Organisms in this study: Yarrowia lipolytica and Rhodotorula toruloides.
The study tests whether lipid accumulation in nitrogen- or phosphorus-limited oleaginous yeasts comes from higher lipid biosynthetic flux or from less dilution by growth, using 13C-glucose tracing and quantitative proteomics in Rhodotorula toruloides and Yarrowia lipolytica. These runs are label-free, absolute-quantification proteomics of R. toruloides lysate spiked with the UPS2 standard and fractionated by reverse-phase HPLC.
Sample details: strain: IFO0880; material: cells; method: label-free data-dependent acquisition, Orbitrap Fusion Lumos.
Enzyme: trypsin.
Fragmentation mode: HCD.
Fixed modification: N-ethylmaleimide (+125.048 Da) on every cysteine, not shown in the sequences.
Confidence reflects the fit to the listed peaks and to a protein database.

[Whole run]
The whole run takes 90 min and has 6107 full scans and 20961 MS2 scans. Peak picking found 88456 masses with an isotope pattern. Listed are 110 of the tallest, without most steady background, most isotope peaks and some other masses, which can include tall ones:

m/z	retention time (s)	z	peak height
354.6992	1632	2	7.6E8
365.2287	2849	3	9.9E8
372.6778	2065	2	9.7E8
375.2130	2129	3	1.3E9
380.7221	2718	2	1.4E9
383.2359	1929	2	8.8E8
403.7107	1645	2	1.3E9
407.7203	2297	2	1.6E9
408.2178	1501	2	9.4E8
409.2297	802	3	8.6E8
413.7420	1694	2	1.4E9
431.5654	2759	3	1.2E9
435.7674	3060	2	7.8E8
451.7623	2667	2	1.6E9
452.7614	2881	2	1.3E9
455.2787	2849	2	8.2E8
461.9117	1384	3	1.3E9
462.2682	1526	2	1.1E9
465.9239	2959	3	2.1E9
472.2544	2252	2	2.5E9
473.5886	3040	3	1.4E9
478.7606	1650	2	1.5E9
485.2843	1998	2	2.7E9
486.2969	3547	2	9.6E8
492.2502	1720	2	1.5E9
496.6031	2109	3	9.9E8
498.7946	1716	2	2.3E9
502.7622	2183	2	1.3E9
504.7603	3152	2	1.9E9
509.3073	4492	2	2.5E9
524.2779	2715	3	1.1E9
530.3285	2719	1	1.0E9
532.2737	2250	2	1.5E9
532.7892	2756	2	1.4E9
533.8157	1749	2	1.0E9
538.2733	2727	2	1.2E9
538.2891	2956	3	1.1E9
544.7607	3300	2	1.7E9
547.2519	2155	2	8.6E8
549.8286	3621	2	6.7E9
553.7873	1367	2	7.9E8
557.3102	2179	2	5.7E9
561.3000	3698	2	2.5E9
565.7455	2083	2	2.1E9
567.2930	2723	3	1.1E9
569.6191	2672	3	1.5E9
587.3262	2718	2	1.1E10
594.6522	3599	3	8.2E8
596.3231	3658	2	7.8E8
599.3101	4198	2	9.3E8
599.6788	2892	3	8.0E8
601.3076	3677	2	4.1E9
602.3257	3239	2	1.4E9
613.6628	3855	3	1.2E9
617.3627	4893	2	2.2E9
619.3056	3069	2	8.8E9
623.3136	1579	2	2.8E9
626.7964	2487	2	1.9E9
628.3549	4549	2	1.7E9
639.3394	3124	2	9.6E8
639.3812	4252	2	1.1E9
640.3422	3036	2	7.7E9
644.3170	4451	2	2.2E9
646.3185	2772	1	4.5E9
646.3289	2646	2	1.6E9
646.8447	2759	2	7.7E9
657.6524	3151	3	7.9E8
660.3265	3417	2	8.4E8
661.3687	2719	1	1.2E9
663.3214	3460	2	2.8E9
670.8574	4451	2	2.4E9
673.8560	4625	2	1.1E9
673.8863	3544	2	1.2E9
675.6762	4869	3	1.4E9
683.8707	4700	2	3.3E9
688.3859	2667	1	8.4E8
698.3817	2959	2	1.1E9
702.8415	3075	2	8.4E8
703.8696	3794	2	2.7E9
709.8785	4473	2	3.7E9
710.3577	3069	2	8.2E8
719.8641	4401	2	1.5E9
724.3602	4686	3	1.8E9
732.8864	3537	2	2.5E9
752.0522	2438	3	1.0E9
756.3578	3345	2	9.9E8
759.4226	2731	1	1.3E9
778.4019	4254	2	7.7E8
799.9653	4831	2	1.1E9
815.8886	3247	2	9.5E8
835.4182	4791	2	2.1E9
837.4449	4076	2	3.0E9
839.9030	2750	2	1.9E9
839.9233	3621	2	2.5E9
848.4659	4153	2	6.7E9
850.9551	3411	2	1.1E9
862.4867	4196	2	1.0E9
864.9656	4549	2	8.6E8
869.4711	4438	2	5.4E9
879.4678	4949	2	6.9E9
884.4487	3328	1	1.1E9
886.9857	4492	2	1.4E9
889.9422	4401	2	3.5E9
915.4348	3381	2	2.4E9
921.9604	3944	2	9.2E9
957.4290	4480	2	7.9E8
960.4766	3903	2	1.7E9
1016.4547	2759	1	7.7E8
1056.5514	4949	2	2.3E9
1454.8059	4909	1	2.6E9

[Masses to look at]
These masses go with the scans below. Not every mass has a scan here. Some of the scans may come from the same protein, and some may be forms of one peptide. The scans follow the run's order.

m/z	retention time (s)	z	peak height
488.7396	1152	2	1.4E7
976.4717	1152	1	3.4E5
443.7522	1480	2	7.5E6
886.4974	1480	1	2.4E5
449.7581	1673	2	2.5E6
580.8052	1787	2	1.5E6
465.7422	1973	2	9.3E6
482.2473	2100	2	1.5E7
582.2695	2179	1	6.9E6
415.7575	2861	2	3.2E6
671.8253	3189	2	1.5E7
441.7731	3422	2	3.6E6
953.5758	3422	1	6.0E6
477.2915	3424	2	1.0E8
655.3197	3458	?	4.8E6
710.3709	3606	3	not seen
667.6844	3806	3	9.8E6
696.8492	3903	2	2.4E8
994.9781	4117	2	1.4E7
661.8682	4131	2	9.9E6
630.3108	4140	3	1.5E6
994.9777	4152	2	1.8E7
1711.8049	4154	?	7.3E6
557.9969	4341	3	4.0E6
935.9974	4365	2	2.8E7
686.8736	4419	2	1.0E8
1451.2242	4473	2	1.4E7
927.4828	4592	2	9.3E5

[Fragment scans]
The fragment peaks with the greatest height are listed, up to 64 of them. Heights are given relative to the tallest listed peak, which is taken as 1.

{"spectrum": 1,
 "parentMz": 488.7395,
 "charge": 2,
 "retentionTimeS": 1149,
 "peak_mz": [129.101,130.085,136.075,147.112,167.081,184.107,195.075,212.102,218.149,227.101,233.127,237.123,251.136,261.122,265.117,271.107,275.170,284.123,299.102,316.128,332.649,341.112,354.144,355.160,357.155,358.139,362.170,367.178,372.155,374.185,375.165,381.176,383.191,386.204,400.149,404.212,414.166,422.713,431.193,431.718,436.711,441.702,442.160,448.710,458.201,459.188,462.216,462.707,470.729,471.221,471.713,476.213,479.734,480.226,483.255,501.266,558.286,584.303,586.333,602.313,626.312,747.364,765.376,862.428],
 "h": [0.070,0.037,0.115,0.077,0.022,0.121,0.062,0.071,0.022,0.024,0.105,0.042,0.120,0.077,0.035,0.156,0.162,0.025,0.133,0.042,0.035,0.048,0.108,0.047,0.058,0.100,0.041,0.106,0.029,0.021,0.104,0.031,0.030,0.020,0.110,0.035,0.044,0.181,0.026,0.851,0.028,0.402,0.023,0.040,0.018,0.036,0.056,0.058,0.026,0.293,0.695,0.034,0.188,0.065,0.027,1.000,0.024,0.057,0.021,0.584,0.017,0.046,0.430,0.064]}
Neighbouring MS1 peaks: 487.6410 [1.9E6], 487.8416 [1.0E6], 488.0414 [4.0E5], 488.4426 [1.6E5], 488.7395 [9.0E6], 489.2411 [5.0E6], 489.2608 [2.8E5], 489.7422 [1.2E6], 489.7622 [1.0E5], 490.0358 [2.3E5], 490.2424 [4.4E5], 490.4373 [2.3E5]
Annotation:
ion	m/z
y1-H2O	129.101
y1-NH3	130.085
immonium Y	136.075
y1	147.112
a2	184.107
b2-NH3	195.075
b2	212.102
y2	218.149
PE internal	227.101
PY-CO internal	233.127
YT-CO internal	237.123
y5++	251.136
PY internal	261.122
YT internal	265.117
y3	275.170
PEG internal	284.123
PEGA internal	355.160
b3-H2O	357.155
b3-NH3	358.139
PYT internal	362.170
y7-H2O++	374.185
b3	375.165
y7++	383.191
y4-H2O	386.204
y4	404.212
y8-H2O++	422.713
y8++	431.718
b4-H2O	458.201
b4-NH3	459.188
b4	476.213
precursor-H2O++	479.734
precursor-NH3++	480.226
y5-H2O	483.255
y5	501.266
y6-H2O	584.303
y6	602.313
y7-H2O	747.364
y7	765.376
y8	862.428
What it could be:
  NPYTPEGAK: almost certain
Protein: 1,3-beta-glucan synthase (RHTO0S_02e07580g, A0A061AQ45)

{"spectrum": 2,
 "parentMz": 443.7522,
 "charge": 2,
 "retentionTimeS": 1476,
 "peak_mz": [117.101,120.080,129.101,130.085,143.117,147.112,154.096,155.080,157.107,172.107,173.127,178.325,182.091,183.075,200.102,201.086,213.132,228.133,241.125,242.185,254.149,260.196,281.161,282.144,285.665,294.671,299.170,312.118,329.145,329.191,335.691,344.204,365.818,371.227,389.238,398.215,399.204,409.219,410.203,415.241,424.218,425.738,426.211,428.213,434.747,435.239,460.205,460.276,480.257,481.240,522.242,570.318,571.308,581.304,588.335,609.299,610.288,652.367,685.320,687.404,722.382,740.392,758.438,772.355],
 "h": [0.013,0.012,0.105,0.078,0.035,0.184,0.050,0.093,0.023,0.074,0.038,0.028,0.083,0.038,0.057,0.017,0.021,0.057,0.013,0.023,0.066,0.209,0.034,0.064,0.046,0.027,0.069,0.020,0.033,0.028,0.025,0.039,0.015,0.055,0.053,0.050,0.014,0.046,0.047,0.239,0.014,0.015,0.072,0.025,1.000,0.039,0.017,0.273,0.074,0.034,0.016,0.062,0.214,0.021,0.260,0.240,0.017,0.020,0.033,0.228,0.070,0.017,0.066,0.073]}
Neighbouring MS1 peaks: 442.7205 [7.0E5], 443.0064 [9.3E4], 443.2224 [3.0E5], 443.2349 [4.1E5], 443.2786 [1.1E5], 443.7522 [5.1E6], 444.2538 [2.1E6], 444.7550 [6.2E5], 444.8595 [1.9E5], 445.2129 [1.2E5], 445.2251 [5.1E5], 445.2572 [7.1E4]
Annotation:
ion	m/z
y1-H2O	129.101
y1-NH3	130.085
y1	147.112
a2	172.107
b2-H2O	182.091
b2-NH3	183.075
b2	200.102
AE internal	201.086
VQ internal	228.133
y2-H2O	242.185
y2	260.196
b3-H2O	281.161
b3-NH3	282.144
y5-H2O++	285.665
y5++	294.671
b3	299.170
QAE internal	329.145
y6-NH3++	335.691
y6++	344.204
y3-H2O	371.227
y3	389.238
b4-H2O	409.219
b4-NH3	410.203
VQAE internal	428.213
precursor-H2O++	434.747
precursor-NH3++	435.239
y4	460.276
b5-H2O	480.257
b5-NH3	481.240
y5-H2O	570.318
y5-NH3	571.308
y5	588.335
b6-H2O	609.299
b6-NH3	610.288
y6	687.404
b7-H2O	722.382
b7	740.392
y7	758.438
What it could be:
  QAVQAELK: almost certain
Protein: Methyltransferase type 11 (AAT19DRAFT_15273, A0A2T0A711)

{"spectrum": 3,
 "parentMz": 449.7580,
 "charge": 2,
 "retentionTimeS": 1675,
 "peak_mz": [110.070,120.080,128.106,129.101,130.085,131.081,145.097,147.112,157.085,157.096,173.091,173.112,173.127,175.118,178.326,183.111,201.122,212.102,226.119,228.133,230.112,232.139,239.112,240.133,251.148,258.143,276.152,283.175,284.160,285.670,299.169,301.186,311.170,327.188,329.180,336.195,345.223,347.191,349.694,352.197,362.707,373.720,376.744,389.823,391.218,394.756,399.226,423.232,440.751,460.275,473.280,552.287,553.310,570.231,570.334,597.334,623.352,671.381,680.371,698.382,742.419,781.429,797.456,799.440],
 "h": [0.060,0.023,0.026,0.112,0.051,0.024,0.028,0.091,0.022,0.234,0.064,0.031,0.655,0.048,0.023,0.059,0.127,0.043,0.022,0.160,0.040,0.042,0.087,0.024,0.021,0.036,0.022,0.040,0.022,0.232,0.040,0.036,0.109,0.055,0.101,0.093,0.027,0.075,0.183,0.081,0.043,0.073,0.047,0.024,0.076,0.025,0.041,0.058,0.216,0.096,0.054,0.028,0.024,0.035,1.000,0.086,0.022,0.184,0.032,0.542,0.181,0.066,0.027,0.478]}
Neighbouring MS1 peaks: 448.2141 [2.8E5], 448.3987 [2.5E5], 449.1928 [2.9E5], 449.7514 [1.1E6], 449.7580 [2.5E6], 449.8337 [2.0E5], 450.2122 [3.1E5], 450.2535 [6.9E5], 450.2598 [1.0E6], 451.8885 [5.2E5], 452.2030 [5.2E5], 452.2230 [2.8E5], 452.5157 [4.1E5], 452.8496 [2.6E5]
Annotation:
ion	m/z
a2	129.101
AT-CO internal	145.097
b2	157.096
AT internal	173.091
y1	175.118
GAT-H2O internal	212.102
PQ internal	226.119
b3	228.133
GAT internal	230.112
y2	232.139
y5++	285.670
QLG internal	299.169
a4	301.186
b4-H2O	311.170
y6-H2O++	327.188
b4	329.180
y6++	336.195
y3	345.223
y7-H2O++	362.707
y8-H2O++	391.218
precursor-H2O++	440.751
y4	473.280
y5-NH3	553.310
y5	570.334
y6	671.381
y7	742.419
y8-H2O	781.429
y8	799.440
What it could be:
  VGATPQLGR: almost certain
Protein: Glycosyl transferase CAP10 domain-containing protein (AAT19DRAFT_10371, A0A2T0A0K5)

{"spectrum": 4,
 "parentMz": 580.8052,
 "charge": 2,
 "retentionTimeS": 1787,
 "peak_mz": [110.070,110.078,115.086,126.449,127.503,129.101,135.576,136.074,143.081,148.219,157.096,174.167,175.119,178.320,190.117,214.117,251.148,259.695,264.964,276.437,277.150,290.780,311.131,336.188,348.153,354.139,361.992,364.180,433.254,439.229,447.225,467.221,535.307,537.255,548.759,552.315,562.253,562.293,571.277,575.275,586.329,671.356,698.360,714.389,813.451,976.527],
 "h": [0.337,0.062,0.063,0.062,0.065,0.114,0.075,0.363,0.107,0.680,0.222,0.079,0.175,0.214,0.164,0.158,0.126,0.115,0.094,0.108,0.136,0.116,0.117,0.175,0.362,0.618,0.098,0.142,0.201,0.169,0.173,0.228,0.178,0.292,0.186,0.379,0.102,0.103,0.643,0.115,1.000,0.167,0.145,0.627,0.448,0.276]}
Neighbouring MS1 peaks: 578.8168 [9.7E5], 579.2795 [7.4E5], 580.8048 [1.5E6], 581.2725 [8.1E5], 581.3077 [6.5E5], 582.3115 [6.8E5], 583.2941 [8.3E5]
Annotation:
ion	m/z
immonium Y	136.074
a2	157.096
y1	175.119
b3	348.153
b4	447.225
b5	575.275
y5	586.329
y6	714.389
y7	813.451
y8	976.527
What it could be:
  SPYVQPSVQR: almost certain
Protein: trimethyllysine dioxygenase (Rt10032_c06g2683, A0A511KFF8)

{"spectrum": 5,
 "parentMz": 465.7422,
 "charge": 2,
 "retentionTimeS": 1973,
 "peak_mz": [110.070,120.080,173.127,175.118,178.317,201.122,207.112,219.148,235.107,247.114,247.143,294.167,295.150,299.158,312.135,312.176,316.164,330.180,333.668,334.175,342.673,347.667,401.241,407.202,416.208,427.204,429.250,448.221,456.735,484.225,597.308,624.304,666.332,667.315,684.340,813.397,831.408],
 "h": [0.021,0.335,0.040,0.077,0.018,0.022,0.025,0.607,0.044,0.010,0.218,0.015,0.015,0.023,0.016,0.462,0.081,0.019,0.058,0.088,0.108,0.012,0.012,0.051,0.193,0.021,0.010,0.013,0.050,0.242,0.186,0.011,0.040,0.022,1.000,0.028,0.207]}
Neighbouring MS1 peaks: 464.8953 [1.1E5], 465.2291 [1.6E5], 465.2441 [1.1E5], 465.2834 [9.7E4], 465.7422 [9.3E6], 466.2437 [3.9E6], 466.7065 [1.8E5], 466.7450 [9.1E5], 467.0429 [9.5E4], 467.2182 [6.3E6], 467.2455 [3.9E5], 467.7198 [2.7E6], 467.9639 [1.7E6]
Annotation:
ion	m/z
immonium H	110.070
immonium F	120.080
SL-CO internal	173.127
y1	175.118
SL internal	201.122
FS-CO internal	207.112
a2	219.148
FS internal	235.107
b2	247.143
y2-H2O	294.167
y2-NH3	295.150
y5++	299.158
y2	312.176
b3-H2O	316.164
y6-H2O++	333.668
b3	334.175
y6++	342.673
y7-H2O++	407.202
y7++	416.208
y3	427.204
b4-H2O	429.250
precursor-H2O++	456.735
y4	484.225
y5	597.308
y6-H2O	666.332
y6-NH3	667.315
y6	684.340
y7-H2O	813.397
y7	831.408
What it could be:
  VFSLGDHR: almost certain
Protein: FGENESH: predicted gene_8.50 protein (FGENESH: predicted gene_8.50, A0A0K3CF58)

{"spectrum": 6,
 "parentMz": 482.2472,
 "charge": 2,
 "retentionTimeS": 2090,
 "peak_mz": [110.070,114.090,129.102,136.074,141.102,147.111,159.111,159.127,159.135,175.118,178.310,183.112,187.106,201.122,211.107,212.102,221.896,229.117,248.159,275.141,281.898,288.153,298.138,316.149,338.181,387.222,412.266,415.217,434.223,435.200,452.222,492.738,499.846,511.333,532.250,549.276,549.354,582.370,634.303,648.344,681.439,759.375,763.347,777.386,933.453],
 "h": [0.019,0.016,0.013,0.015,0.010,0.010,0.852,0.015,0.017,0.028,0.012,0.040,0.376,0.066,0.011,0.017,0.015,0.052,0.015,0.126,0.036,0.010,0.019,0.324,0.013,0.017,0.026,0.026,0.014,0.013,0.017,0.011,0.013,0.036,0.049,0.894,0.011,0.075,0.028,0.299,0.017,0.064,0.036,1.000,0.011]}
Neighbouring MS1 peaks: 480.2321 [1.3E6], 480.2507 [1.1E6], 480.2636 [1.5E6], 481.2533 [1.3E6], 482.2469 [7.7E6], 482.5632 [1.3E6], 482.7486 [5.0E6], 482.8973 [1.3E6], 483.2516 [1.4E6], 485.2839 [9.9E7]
Annotation:
ion	m/z
immonium Y	136.074
a2	159.111
y1	175.118
b2	187.106
VE-CO internal	201.122
VE-H2O internal	211.107
PN internal	212.102
VE internal	229.117
y4++	275.141
a3	288.153
b3-H2O	298.138
b3	316.149
y2	338.181
a4	387.222
b4	415.217
y3-NH3	435.200
y3	452.222
y4-NH3	532.250
y4	549.276
y5	648.344
y6-H2O	759.375
y6	777.386
What it could be:
  SVEVPNYR: almost certain
Protein: Glycosyl transferase CAP10 domain-containing protein (AAT19DRAFT_10371, A0A2T0A0K5)

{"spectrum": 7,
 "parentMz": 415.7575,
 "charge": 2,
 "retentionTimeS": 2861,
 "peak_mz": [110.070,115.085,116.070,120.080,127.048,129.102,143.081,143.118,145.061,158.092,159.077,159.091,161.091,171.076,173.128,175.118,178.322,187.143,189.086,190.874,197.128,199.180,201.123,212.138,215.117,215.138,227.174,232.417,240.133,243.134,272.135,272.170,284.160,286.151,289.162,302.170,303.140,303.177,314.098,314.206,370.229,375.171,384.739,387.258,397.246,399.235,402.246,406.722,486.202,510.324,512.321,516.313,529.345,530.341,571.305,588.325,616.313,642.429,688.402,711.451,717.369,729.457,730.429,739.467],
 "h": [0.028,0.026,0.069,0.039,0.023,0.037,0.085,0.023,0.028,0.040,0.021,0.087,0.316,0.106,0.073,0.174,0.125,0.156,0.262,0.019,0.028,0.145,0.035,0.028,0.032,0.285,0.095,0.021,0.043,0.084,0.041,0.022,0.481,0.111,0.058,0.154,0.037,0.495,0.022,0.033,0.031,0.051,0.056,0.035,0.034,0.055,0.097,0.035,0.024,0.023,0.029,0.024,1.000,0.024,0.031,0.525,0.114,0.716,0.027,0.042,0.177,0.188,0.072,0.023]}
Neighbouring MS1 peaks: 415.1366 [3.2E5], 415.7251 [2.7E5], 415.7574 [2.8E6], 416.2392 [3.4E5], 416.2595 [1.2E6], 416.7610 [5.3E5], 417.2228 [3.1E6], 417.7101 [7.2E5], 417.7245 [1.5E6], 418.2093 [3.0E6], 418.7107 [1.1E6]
Annotation:
ion	m/z
y1-NH3	158.092
a2	161.091
b2-H2O	171.076
SL-CO internal	173.128
y1	175.118
b2	189.086
LL-CO internal	199.180
SL internal	201.123
LL internal	227.174
b3-H2O	284.160
y3-NH3	286.151
b3	302.170
y3	303.177
SLL internal	314.206
b4-H2O	397.246
y4-NH3	399.235
b5-H2O	510.324
y5-NH3	512.321
y5	529.345
y6	642.429
y7-H2O	711.451
y7	729.457
What it could be:
  TSLLLGAR: almost certain
Protein: glucan 1,4-alpha-glucosidase (AAT19DRAFT_14743, A0A2T0A8P9)

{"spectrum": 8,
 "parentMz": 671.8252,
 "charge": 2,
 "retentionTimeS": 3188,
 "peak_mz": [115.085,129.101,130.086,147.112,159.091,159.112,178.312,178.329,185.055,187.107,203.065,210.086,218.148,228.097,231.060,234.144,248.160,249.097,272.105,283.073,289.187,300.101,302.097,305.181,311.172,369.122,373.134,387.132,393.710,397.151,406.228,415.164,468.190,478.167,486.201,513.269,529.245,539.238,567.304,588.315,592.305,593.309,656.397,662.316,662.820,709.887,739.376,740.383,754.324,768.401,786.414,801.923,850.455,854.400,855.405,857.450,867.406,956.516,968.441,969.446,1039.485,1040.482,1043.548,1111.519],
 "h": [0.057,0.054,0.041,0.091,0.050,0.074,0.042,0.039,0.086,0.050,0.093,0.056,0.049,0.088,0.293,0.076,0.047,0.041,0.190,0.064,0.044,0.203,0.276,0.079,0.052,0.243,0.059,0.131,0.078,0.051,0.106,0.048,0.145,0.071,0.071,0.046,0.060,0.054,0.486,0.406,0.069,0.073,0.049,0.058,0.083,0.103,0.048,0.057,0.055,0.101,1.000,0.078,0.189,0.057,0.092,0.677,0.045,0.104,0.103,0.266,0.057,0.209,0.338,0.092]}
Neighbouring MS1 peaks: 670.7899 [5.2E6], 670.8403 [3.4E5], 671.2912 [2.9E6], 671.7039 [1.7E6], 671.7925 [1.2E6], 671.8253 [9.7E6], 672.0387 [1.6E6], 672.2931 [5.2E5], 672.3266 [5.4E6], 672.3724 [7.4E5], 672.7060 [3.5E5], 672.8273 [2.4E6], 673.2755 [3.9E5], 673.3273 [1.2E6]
Annotation:
ion	m/z
y1-H2O	129.101
y1-NH3	130.086
y1	147.112
immonium W	159.091
SV-CO internal	159.112
SV internal	187.107
y2	248.160
a2	272.105
b2	300.101
b3-H2O	369.122
b3	387.132
y7++	393.710
CSV-H2O internal	397.151
CSV internal	415.164
b4-H2O	468.190
b4	486.201
y10-H2O++	513.269
y5	588.315
precursor-H2O++	662.820
y7-H2O	768.401
y7	786.414
y8	857.450
y9	956.516
y10	1043.548
What it could be:
  ACSVAPTPGWTK: almost certain
Protein: BY PROTMAP: gi|472586035|gb|EMS23577.1| nuclear GTP-binding protein [Rhodosporidium toruloides NP11] gi|647395562|emb|CDR37075.1| RHTO0S02e10440g1_1 [Rhodosporidium toruloides] (FGENESH: predicted gene_1.121, A0A0K3C720)
Further peaks fit a co-eluting peptide: DDAANDFWTASK (2+, m/z 670.79): b2 231.060, y2 234.144, b3 302.097, y3 305.181, b4 373.134, y4 406.228, y5 592.305, y6 739.376, y7 854.400, y8 968.441, y9 1039.485

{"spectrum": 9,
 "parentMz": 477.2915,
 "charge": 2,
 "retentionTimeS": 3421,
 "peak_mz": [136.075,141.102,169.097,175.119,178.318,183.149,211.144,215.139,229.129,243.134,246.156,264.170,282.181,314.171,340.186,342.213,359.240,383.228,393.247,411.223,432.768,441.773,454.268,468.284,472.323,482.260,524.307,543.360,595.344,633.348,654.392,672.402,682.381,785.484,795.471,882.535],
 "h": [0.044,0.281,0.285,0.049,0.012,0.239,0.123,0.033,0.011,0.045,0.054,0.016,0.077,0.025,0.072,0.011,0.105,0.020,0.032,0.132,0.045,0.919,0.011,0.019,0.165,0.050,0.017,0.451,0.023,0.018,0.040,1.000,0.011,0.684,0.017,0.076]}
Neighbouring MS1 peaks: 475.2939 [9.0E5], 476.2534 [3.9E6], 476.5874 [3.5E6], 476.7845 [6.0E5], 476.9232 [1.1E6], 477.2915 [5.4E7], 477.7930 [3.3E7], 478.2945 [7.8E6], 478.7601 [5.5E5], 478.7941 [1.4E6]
Annotation:
ion	m/z
a2	141.102
b2	169.097
y1	175.119
PI-CO internal	183.149
PI internal	211.144
IE-CO internal	215.139
y2-NH3	229.129
IE internal	243.134
y2	246.156
b3-H2O	264.170
b3	282.181
IEA internal	314.171
PIE internal	340.186
y3-NH3	342.213
y3	359.240
a4	383.228
y7++	393.247
b4	411.223
y8-H2O++	432.768
y8++	441.773
a5	454.268
precursor-H2O++	468.284
y4	472.323
b5	482.260
PIEAI internal	524.307
y5	543.360
b6	595.344
y6-H2O	654.392
y6	672.402
y7	785.484
y8	882.535
What it could be:
  APIEAILAR: almost certain
Protein: BY PROTMAP: gi|472586035|gb|EMS23577.1| nuclear GTP-binding protein [Rhodosporidium toruloides NP11] gi|647395562|emb|CDR37075.1| RHTO0S02e10440g1_1 [Rhodosporidium toruloides] (FGENESH: predicted gene_1.121, A0A0K3C720)

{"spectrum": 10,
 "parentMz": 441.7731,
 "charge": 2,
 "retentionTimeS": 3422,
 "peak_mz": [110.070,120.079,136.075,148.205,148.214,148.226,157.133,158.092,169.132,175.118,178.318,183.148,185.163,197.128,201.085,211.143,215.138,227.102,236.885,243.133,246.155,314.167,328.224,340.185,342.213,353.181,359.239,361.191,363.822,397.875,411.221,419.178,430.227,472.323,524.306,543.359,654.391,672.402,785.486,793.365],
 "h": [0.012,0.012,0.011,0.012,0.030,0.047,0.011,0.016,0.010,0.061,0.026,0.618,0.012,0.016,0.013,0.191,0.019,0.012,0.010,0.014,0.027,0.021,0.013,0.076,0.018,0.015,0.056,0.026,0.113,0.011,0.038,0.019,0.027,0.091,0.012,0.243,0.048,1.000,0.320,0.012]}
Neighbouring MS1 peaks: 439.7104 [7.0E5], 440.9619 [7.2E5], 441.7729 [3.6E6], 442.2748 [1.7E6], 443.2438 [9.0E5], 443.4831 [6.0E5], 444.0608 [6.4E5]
Against scan 9, this peptide measures about 71.04 Da lighter. Recurring here: scan 9's y1, y2, y3, y4, y5, y6 and y7. Shifted by that mass: that scan's b3 to 211.143 (b2 here), b4 to 340.185 (b3 here), b5 to 411.221 (b4 here), b6 to 524.306 (b5 here).
Annotation:
ion	m/z
y1-NH3	158.092
y1	175.118
a2	183.148
EA internal	201.085
b2	211.143
IE-CO internal	215.138
IE internal	243.133
y2	246.155
b3	340.185
y3-NH3	342.213
y3	359.239
b4	411.221
y4	472.323
b5	524.306
y5	543.359
y6-H2O	654.391
y6	672.402
y7	785.486
What it could be:
  PIEAILAR: almost certain
Protein: BY PROTMAP: gi|472586035|gb|EMS23577.1| nuclear GTP-binding protein [Rhodosporidium toruloides NP11] gi|647395562|emb|CDR37075.1| RHTO0S02e10440g1_1 [Rhodosporidium toruloides] (FGENESH: predicted gene_1.121, A0A0K3C720)

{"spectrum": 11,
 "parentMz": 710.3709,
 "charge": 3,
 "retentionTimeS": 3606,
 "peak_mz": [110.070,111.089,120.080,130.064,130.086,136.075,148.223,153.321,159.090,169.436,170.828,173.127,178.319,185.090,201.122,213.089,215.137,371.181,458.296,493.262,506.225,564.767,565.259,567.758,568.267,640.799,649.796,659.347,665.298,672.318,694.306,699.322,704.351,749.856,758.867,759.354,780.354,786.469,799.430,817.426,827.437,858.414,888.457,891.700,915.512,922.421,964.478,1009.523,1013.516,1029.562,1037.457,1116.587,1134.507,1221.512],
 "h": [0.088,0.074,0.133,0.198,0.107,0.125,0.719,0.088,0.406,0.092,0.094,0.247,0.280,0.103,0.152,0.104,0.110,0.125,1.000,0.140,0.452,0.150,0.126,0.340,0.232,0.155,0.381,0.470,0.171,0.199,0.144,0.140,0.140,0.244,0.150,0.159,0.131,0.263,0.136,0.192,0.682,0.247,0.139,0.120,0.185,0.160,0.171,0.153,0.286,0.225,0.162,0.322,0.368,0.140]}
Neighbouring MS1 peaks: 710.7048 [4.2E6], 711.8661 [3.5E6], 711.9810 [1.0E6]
Annotation:
ion	m/z
y1-NH3	130.086
immonium Y	136.075
immonium W	159.090
y4	458.296
b5	659.347
b11++	672.318
y7	786.469
b7	827.437
y8	915.512
b8	1013.516
y9	1029.562
y10	1116.587
What it could be:
  LREPYPAWSNESQIPLTK: highly likely
Protein: 1,3-beta-glucan synthase (RHTO0S_02e07580g, A0A061AQ45)

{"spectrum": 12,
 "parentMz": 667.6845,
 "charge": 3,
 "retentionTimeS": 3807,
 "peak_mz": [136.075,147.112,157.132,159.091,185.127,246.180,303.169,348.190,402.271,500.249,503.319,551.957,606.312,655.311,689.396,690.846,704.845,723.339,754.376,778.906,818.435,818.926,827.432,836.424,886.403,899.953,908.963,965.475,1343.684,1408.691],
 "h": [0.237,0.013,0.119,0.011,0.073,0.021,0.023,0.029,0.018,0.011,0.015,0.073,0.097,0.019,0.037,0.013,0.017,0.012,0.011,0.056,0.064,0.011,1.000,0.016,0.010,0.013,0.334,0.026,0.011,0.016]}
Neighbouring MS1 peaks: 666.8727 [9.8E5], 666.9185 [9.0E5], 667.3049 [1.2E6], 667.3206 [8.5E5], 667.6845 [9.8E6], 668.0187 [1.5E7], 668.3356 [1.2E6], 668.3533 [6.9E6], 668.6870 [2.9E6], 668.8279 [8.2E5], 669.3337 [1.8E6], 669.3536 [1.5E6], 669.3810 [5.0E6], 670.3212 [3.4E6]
Annotation:
ion	m/z
immonium Y	136.075
y1	147.112
a2	157.132
immonium W	159.091
b2	185.127
y2	246.180
b3	348.190
y4	402.271
y5	503.319
y15+++	551.957
y16+++	606.312
y6	689.396
y14++	778.906
y7	818.435
y15-NH3++	818.926
y15++	827.432
y16-H2O++	899.953
y16++	908.963
y12	1343.684
What it could be:
  ALYPGRPEEGIEWTGVVK: almost certain
Protein: glucan 1,4-alpha-glucosidase (AAT19DRAFT_14743, A0A2T0A8P9)

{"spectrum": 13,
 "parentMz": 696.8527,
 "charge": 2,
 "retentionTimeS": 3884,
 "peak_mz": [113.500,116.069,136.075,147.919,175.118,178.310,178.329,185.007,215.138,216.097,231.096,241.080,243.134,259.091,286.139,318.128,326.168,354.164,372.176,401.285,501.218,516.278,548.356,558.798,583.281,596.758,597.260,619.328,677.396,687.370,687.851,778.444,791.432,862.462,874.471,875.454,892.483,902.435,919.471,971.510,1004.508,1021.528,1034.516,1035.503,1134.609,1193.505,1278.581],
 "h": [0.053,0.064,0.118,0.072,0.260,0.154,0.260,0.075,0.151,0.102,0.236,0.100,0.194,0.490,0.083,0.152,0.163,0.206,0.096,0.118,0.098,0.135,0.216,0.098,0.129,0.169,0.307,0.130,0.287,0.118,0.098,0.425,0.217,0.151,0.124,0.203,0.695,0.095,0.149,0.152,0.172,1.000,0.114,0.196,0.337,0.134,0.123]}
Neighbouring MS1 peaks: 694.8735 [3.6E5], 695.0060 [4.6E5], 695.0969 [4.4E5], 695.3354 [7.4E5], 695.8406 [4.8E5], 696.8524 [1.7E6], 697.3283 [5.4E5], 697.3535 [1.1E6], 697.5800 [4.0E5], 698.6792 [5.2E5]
Annotation:
ion	m/z
y1	175.118
EI-CO internal	215.138
NT internal	216.097
a2	231.096
b2-H2O	241.080
EI internal	243.134
b2	259.091
b3-H2O	354.164
b3	372.176
y3	401.285
b4	501.218
y4	548.356
y9-H2O++	558.798
b5-H2O	597.260
y5	677.396
precursor-H2O++	687.851
y6	778.444
y7-H2O	874.471
y7-NH3	875.454
y7	892.483
y8-NH3	1004.508
y8	1021.528
y9	1134.609
What it could be:
  EEIENTEFLLR: almost certain
Protein: 1,3-beta-glucan synthase (RHTO0S_02e07580g, A0A061AQ45)

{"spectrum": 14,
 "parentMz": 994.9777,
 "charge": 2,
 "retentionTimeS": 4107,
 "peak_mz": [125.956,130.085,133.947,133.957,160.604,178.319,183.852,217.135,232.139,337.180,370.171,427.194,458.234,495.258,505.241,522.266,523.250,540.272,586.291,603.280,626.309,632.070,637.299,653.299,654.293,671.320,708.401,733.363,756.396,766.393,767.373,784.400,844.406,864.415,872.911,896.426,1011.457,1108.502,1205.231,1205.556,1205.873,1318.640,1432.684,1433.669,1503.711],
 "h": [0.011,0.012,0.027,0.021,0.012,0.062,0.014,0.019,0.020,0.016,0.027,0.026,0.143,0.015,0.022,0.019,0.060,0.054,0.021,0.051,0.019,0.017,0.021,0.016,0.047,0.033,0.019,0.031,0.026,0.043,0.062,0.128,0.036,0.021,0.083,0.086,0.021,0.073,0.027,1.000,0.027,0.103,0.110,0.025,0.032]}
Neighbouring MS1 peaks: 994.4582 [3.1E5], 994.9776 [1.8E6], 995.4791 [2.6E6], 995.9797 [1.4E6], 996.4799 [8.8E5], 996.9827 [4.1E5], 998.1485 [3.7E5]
Annotation:
ion	m/z
a2	217.135
y2	232.139
PSAN internal	370.171
y4	458.234
y5	586.291
y10++	603.280
b7-H2O	653.299
b7-NH3	654.293
b7	671.320
y6	733.363
b8-H2O	766.393
b8-NH3	767.373
b8	784.400
y15++	844.406
b9-NH3	864.415
y16++	872.911
y7	896.426
y8	1011.457
y9	1108.502
y10	1205.556
y11	1318.640
y12	1432.684
y13	1503.711
What it could be:
  MLGPSANLPPDYFQPEGR: almost certain
Protein: FGENESH: predicted gene_8.50 protein (FGENESH: predicted gene_8.50, A0A0K3CF58)

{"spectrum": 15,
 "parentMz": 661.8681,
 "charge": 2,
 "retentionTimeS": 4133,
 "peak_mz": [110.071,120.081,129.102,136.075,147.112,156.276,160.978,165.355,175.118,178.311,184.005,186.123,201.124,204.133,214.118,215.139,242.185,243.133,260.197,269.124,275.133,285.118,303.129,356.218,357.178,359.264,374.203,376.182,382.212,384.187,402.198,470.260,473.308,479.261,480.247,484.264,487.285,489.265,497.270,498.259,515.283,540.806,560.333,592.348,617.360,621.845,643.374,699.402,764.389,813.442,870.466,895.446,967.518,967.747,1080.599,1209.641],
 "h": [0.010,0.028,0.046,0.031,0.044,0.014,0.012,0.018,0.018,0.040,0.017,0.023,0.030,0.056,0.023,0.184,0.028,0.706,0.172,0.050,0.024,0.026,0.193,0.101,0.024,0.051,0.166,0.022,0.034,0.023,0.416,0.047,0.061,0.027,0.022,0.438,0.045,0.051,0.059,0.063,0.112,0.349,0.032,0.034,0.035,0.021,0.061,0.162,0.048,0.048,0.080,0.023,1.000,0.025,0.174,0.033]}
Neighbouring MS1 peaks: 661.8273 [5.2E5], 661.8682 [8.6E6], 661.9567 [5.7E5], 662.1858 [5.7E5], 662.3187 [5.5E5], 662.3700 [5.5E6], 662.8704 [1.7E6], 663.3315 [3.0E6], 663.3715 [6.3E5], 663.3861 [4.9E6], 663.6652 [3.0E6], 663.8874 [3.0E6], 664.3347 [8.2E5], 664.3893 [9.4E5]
Annotation:
ion	m/z
y1-H2O	129.102
y1	147.112
y2-H2O	186.123
y2	204.133
a2	215.139
b2	243.133
PGN internal	269.124
b3	356.218
y4	376.182
PGNPI internal	479.261
y10++	484.264
y5	489.265
y11++	540.806
PGNPIL internal	592.348
y7	699.402
y8	813.442
y9	870.466
y10	967.518
y11	1080.599
y12	1209.641
What it could be:
  IELPGNPILGDGK: almost certain
Protein: 1,3-beta-glucan synthase (RHTO0S_02e07580g, A0A061AQ45)

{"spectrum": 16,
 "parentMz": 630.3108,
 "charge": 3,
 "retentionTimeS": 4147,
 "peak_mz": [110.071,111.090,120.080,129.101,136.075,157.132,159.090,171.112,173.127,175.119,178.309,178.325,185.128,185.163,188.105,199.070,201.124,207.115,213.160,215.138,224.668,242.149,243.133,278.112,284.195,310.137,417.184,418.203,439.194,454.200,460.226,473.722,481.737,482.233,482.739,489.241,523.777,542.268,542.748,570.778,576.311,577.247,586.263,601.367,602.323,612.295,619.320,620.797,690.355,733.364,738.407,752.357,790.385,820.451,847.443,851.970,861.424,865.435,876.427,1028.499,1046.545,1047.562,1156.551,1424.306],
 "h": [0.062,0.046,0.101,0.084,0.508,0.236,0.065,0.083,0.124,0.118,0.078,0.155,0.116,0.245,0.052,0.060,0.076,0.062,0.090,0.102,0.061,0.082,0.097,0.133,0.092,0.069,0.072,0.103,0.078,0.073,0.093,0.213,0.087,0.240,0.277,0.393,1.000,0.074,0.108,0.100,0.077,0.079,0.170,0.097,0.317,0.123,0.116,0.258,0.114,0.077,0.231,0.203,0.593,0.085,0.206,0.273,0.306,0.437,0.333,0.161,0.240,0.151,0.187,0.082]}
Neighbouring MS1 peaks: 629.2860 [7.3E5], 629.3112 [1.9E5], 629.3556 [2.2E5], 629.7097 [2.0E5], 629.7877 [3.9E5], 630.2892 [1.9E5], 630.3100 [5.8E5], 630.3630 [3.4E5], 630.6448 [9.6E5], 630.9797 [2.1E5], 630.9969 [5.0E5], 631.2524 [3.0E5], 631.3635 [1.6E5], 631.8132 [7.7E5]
Annotation:
ion	m/z
immonium H	110.071
immonium Y	136.075
b2	171.112
y1	175.119
y3	418.203
y4	489.241
y5	602.323
b6-H2O	619.320
y6	733.364
b7	752.357
y7	790.385
y8	861.424
b8	865.435
b9	1028.499
b11	1156.551
What it could be:
  GLHLSEDIYAGMLANER: almost certain
Protein: 1,3-beta-glucan synthase (RHTO0S_02e07580g, A0A061AQ45)

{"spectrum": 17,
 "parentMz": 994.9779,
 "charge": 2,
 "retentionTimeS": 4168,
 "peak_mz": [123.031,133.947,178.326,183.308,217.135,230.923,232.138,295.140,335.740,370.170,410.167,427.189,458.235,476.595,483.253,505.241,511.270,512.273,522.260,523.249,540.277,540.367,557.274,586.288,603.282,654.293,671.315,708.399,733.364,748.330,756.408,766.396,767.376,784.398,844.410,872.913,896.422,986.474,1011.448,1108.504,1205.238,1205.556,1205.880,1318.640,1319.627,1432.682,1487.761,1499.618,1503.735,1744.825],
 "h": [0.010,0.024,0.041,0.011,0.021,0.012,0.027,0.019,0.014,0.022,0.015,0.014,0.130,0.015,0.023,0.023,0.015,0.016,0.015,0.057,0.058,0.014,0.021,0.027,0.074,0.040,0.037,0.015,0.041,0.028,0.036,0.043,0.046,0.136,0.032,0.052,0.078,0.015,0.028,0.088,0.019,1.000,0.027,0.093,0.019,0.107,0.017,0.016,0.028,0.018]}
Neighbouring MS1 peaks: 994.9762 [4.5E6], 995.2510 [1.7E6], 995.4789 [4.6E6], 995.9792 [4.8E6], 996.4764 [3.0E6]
Same precursor as scan 14. Recurring here: scan 14's y9, y10, y10++, y11, y12, y13, y15++ and y16++.
Annotation:
ion	m/z
a2	217.135
y2	232.138
PSAN internal	370.170
y4	458.235
PSANL internal	483.253
b6	557.274
y5	586.288
y10++	603.282
b7-NH3	654.293
b7	671.315
y6	733.364
PPDYFQ internal	748.330
a8	756.408
b8-H2O	766.396
b8-NH3	767.376
b8	784.398
y15++	844.410
y16++	872.913
y7	896.422
precursor-NH3++	986.474
y8	1011.448
y9	1108.504
y10	1205.556
y11	1318.640
y12	1432.682
y13	1503.735
y16	1744.825
What it could be:
  MLGPSANLPPDYFQPEGR: almost certain
Protein: FGENESH: predicted gene_8.50 protein (FGENESH: predicted gene_8.50, A0A0K3CF58)

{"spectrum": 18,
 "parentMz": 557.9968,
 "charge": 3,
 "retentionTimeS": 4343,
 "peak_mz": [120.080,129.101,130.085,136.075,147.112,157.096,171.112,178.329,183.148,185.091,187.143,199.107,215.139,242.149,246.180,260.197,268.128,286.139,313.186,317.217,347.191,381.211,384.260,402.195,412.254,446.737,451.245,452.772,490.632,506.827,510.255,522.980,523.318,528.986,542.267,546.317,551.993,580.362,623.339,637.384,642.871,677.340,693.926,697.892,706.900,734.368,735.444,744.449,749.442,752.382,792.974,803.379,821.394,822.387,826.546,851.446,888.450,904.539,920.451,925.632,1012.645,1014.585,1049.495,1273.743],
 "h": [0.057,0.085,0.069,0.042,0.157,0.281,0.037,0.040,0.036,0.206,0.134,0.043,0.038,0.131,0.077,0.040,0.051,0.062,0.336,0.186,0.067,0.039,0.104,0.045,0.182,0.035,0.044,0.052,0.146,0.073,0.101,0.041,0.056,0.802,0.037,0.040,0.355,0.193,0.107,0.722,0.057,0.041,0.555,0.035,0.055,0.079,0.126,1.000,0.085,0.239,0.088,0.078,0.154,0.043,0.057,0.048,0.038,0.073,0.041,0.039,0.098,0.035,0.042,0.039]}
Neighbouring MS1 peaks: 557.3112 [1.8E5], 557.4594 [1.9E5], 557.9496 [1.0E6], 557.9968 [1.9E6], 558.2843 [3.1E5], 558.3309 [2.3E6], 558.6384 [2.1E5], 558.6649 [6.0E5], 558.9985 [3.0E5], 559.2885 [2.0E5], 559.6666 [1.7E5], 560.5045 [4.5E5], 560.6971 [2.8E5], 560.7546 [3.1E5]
Annotation:
ion	m/z
immonium F	120.080
y1-H2O	129.101
y1-NH3	130.085
y1	147.112
a2	157.096
PT-CO internal	171.112
b2	185.091
TL-CO internal	187.143
PT internal	199.107
TL internal	215.139
y2	260.197
b3-H2O	268.128
b3	286.139
b4-H2O	381.211
y9++	506.827
y14+++	528.986
precursor-H2O+++	551.993
y10++	580.362
y11++	637.384
y12++	693.926
b13-H2O++	697.892
b13++	706.900
y13-H2O++	735.444
y13++	744.449
y14++	792.974
y7	826.546
y9	1012.645
y11	1273.743
What it could be:
  SPTLNFSVVRPLTIK: almost certain
Protein: Receptor-activated Ca2+-permeable cation channel (AAT19DRAFT_11631, A0A2S9ZW45)

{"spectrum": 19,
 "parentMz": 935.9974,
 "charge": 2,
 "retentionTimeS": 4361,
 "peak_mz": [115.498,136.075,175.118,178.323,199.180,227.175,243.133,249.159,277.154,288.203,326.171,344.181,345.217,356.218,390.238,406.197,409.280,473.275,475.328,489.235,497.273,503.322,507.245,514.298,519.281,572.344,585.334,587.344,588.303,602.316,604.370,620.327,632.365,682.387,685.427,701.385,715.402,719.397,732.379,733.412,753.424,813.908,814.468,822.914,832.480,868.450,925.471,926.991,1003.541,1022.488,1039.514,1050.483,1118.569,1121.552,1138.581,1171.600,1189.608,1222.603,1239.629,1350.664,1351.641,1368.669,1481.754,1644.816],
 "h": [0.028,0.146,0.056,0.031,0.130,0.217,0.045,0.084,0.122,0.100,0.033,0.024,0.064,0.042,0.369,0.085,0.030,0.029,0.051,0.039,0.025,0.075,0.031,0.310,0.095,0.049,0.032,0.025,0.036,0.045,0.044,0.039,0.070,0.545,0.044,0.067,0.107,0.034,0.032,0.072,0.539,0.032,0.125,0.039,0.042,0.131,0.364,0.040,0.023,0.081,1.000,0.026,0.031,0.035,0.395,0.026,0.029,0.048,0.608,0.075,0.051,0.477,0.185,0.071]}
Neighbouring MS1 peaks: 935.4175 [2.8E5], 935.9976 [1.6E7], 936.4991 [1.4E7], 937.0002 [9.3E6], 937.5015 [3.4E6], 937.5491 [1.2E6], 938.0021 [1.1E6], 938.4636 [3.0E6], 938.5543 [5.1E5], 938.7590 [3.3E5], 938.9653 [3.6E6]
Annotation:
ion	m/z
immonium Y	136.075
y1	175.118
a2	199.180
b2	227.175
LE internal	243.133
LY-CO internal	249.159
LY internal	277.154
y2	288.203
LET-H2O internal	326.171
LET internal	344.181
b3	390.238
YLE internal	406.197
a4	475.328
y4-NH3	497.273
b4	503.322
YLET internal	507.245
y4	514.298
LYLE internal	519.281
y5	585.334
a5	604.370
b5	632.365
y6	682.387
b6-H2O	715.402
y14-H2O++	732.379
b6	733.412
y7	753.424
y15-H2O++	813.908
b7-H2O	814.468
y15++	822.914
b7	832.480
y8	868.450
y9	925.471
precursor-H2O++	926.991
b9	1003.541
y10-NH3	1022.488
y10	1039.514
b10	1118.569
y11-NH3	1121.552
y11	1138.581
b11-H2O	1171.600
b11	1189.608
y12-NH3	1222.603
y12	1239.629
y13-H2O	1350.664
y13-NH3	1351.641
y13	1368.669
y14	1481.754
y15	1644.816
What it could be:
  LLYLETVNGDAPAPELR: almost certain
Protein: Methyltransferase type 11 (AAT19DRAFT_15273, A0A2T0A711)

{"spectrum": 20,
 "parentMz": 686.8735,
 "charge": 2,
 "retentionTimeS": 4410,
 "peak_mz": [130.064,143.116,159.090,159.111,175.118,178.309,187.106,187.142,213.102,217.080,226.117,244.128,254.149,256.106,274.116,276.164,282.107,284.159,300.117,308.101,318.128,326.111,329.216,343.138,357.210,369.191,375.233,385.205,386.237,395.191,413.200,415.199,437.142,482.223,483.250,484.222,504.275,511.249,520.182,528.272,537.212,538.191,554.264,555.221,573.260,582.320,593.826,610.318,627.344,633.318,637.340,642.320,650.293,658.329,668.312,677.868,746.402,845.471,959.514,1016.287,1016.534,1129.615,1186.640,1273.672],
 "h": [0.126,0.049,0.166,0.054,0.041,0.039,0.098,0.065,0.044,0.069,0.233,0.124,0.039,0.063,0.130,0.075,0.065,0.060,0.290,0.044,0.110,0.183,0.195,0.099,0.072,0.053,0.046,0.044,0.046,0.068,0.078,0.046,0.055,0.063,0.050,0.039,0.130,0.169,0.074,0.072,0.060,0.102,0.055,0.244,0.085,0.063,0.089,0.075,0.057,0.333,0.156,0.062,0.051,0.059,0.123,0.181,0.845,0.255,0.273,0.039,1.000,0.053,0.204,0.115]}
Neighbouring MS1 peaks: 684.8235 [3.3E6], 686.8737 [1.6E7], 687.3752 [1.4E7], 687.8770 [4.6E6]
Annotation:
ion	m/z
a2	159.111
y1	175.118
b2	187.106
b3-H2O	226.117
b3	244.128
y2	276.164
a4	329.216
b4	357.210
y3	375.233
y4	504.275
b6-NH3	511.249
b6	528.272
y11++	593.826
b7-NH3	610.318
b7	627.344
y5	633.318
y12++	637.340
precursor-H2O++	677.868
y6	746.402
y7	845.471
y8	959.514
y9	1016.534
y10	1129.615
y11	1186.640
y12	1273.672
What it could be:
  VSGLGNVLEEVTR: almost certain
Protein: Methyltransferase type 11 (AAT19DRAFT_15273, A0A2T0A711)

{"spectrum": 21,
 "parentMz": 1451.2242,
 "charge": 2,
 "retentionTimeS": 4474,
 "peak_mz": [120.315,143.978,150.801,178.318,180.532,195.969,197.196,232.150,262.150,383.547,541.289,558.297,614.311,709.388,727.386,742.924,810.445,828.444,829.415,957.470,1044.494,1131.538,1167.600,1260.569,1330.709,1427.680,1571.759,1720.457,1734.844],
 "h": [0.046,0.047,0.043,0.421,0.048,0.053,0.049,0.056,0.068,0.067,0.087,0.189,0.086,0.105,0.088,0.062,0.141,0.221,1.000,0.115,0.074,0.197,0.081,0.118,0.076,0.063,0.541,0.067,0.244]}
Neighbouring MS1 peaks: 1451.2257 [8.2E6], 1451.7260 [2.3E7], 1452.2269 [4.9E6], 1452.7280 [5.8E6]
Annotation:
ion	m/z
y2	262.150
b6	541.289
y5	558.297
b8-H2O	709.388
b8	727.386
b9-H2O	810.445
b9	828.444
y8	829.415
y9	957.470
y10	1044.494
y11	1131.538
y12	1260.569
b13	1330.709
y15	1571.759
y16	1734.844
What it could be:
  LLAGADSVTPLEYPLTESSQPSSPAQSR: highly likely
Protein: Uncharacterized protein (AAT19DRAFT_11081, A0A2S9ZX54)

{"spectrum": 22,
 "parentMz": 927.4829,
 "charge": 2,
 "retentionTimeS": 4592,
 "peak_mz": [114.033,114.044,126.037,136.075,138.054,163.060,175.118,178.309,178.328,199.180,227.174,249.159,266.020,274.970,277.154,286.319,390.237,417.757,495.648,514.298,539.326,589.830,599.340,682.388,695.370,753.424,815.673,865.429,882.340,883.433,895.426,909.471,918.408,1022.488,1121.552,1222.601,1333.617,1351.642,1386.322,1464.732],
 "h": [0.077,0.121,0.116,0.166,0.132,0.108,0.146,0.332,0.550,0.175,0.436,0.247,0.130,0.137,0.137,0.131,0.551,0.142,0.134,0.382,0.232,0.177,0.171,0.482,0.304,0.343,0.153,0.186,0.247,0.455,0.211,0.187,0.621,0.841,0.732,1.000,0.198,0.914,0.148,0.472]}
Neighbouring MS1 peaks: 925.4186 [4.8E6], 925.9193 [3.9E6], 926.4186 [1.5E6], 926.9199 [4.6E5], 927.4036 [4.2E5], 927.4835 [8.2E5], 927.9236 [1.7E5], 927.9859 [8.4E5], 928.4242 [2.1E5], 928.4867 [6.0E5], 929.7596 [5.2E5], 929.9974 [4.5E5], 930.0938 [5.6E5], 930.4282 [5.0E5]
Relative to scan 19, the neutral mass is about 17.03 Da lighter. Recurring here: scan 19's b2, b3, y1, y4, y6 and y7. Shifted by that mass: that scan's y10 to 1022.488, y11 to 1121.552, y12 to 1222.601, y13 to 1351.642, y14 to 1464.732.
Annotation:
ion	m/z
immonium Y	136.075
y1	175.118
a2	199.180
b2	227.174
LY-CO internal	249.159
LY internal	277.154
b3	390.237
y4	514.298
y6	682.388
y7	753.424
y10	1022.488
y11	1121.552
y12	1222.601
y13-H2O	1333.617
y13	1351.642
y14	1464.732
What it could be:
  LLYLETVN(-17.03)GDAPAPELR: more likely than not
Protein: Methyltransferase type 11 (AAT19DRAFT_15273, A0A2T0A711), if the peptide is right

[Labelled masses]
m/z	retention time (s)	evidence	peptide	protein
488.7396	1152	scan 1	NPYTPEGAK	1,3-beta-glucan synthase (A0A061AQ45)
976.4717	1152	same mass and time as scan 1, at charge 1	NPYTPEGAK	1,3-beta-glucan synthase (A0A061AQ45)
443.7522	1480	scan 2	QAVQAELK	Methyltransferase type 11 (A0A2T0A711)
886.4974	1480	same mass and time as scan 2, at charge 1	QAVQAELK	Methyltransferase type 11 (A0A2T0A711)
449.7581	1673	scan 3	VGATPQLGR	Glycosyl transferase CAP10 domain-containing protein (A0A2T0A0K5)
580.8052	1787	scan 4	SPYVQPSVQR	trimethyllysine dioxygenase (A0A511KFF8)
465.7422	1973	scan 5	VFSLGDHR	FGENESH: predicted gene_8.50 protein (A0A0K3CF58)
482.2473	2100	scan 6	SVEVPNYR	Glycosyl transferase CAP10 domain-containing protein (A0A2T0A0K5)
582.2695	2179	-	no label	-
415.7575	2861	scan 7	TSLLLGAR	glucan 1,4-alpha-glucosidase (A0A2T0A8P9)
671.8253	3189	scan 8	ACSVAPTPGWTK	BY PROTMAP: gi|472586035|gb|EMS23577.1| nuclear GTP-binding protein [Rhodosporidium toruloides NP11] gi|647395562|emb|CDR37075.1| RHTO0S02e10440g1_1 [Rhodosporidium toruloides] (A0A0K3C720)
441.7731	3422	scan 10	PIEAILAR	BY PROTMAP: gi|472586035|gb|EMS23577.1| nuclear GTP-binding protein [Rhodosporidium toruloides NP11] gi|647395562|emb|CDR37075.1| RHTO0S02e10440g1_1 [Rhodosporidium toruloides] (A0A0K3C720)
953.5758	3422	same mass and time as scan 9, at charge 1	APIEAILAR	BY PROTMAP: gi|472586035|gb|EMS23577.1| nuclear GTP-binding protein [Rhodosporidium toruloides NP11] gi|647395562|emb|CDR37075.1| RHTO0S02e10440g1_1 [Rhodosporidium toruloides] (A0A0K3C720)
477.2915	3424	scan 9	APIEAILAR	BY PROTMAP: gi|472586035|gb|EMS23577.1| nuclear GTP-binding protein [Rhodosporidium toruloides NP11] gi|647395562|emb|CDR37075.1| RHTO0S02e10440g1_1 [Rhodosporidium toruloides] (A0A0K3C720)
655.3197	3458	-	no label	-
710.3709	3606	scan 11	LREPYPAWSNESQIPLTK	1,3-beta-glucan synthase (A0A061AQ45)
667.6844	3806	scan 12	ALYPGRPEEGIEWTGVVK	glucan 1,4-alpha-glucosidase (A0A2T0A8P9)
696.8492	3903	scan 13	EEIENTEFLLR	1,3-beta-glucan synthase (A0A061AQ45)
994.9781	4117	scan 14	MLGPSANLPPDYFQPEGR	FGENESH: predicted gene_8.50 protein (A0A0K3CF58)
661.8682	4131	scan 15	IELPGNPILGDGK	1,3-beta-glucan synthase (A0A061AQ45)
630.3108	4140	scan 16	GLHLSEDIYAGMLANER	1,3-beta-glucan synthase (A0A061AQ45)
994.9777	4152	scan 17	MLGPSANLPPDYFQPEGR	FGENESH: predicted gene_8.50 protein (A0A0K3CF58)
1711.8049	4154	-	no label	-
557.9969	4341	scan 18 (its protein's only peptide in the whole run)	SPTLNFSVVRPLTIK	Receptor-activated Ca2+-permeable cation channel (A0A2S9ZW45) (rests on one peptide)
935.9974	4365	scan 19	LLYLETVNGDAPAPELR	Methyltransferase type 11 (A0A2T0A711)
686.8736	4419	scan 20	VSGLGNVLEEVTR	Methyltransferase type 11 (A0A2T0A711)
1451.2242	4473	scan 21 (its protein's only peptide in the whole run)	LLAGADSVTPLEYPLTESSQPSSPAQSR	Uncharacterized protein (A0A2S9ZX54) (rests on one peptide)
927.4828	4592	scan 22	LLYLETVN(-17.03)GDAPAPELR (uncertain)	Methyltransferase type 11 (A0A2T0A711), if the peptide is right

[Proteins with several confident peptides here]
- Scans 1, 11, 13, 15 and 16: 5 peptides of 1,3-beta-glucan synthase (RHTO0S_02e07580g, A0A061AQ45). These scans cover residues 113-130, 952-962, 1009-1021, 1070-1078 and 1153-1169 of its 1761 residues.
- Scans 2, 19 and 20: 3 peptides of Methyltransferase type 11 (AAT19DRAFT_15273, A0A2T0A711). These scans cover residues 691-703, 809-816 and 834-850 of its 1344 residues. Scan 22 may belong here too.
- Scans 3 and 6: 2 peptides of Glycosyl transferase CAP10 domain-containing protein (AAT19DRAFT_10371, A0A2T0A0K5). These scans cover residues 51-59 and 600-607 of its 792 residues.
- Scans 5, 14 and 17: 2 peptides of FGENESH: predicted gene_8.50 protein (FGENESH: predicted gene_8.50, A0A0K3CF58). These scans cover residues 1198-1205 and 1208-1225 of its 1583 residues.
- Scans 7 and 12: 2 peptides of glucan 1,4-alpha-glucosidase (AAT19DRAFT_14743, A0A2T0A8P9). These scans cover residues 208-225 and 259-266 of its 628 residues.
- Scans 8, 9 and 10: 3 peptides of BY PROTMAP: gi|472586035|gb|EMS23577.1| nuclear GTP-binding protein [Rhodosporidium toruloides NP11] gi|647395562|emb|CDR37075.1| RHTO0S02e10440g1_1 [Rhodosporidium toruloides] (FGENESH: predicted gene_1.121, A0A0K3C720). These scans cover residues 297-308 and 353-361 of its 727 residues.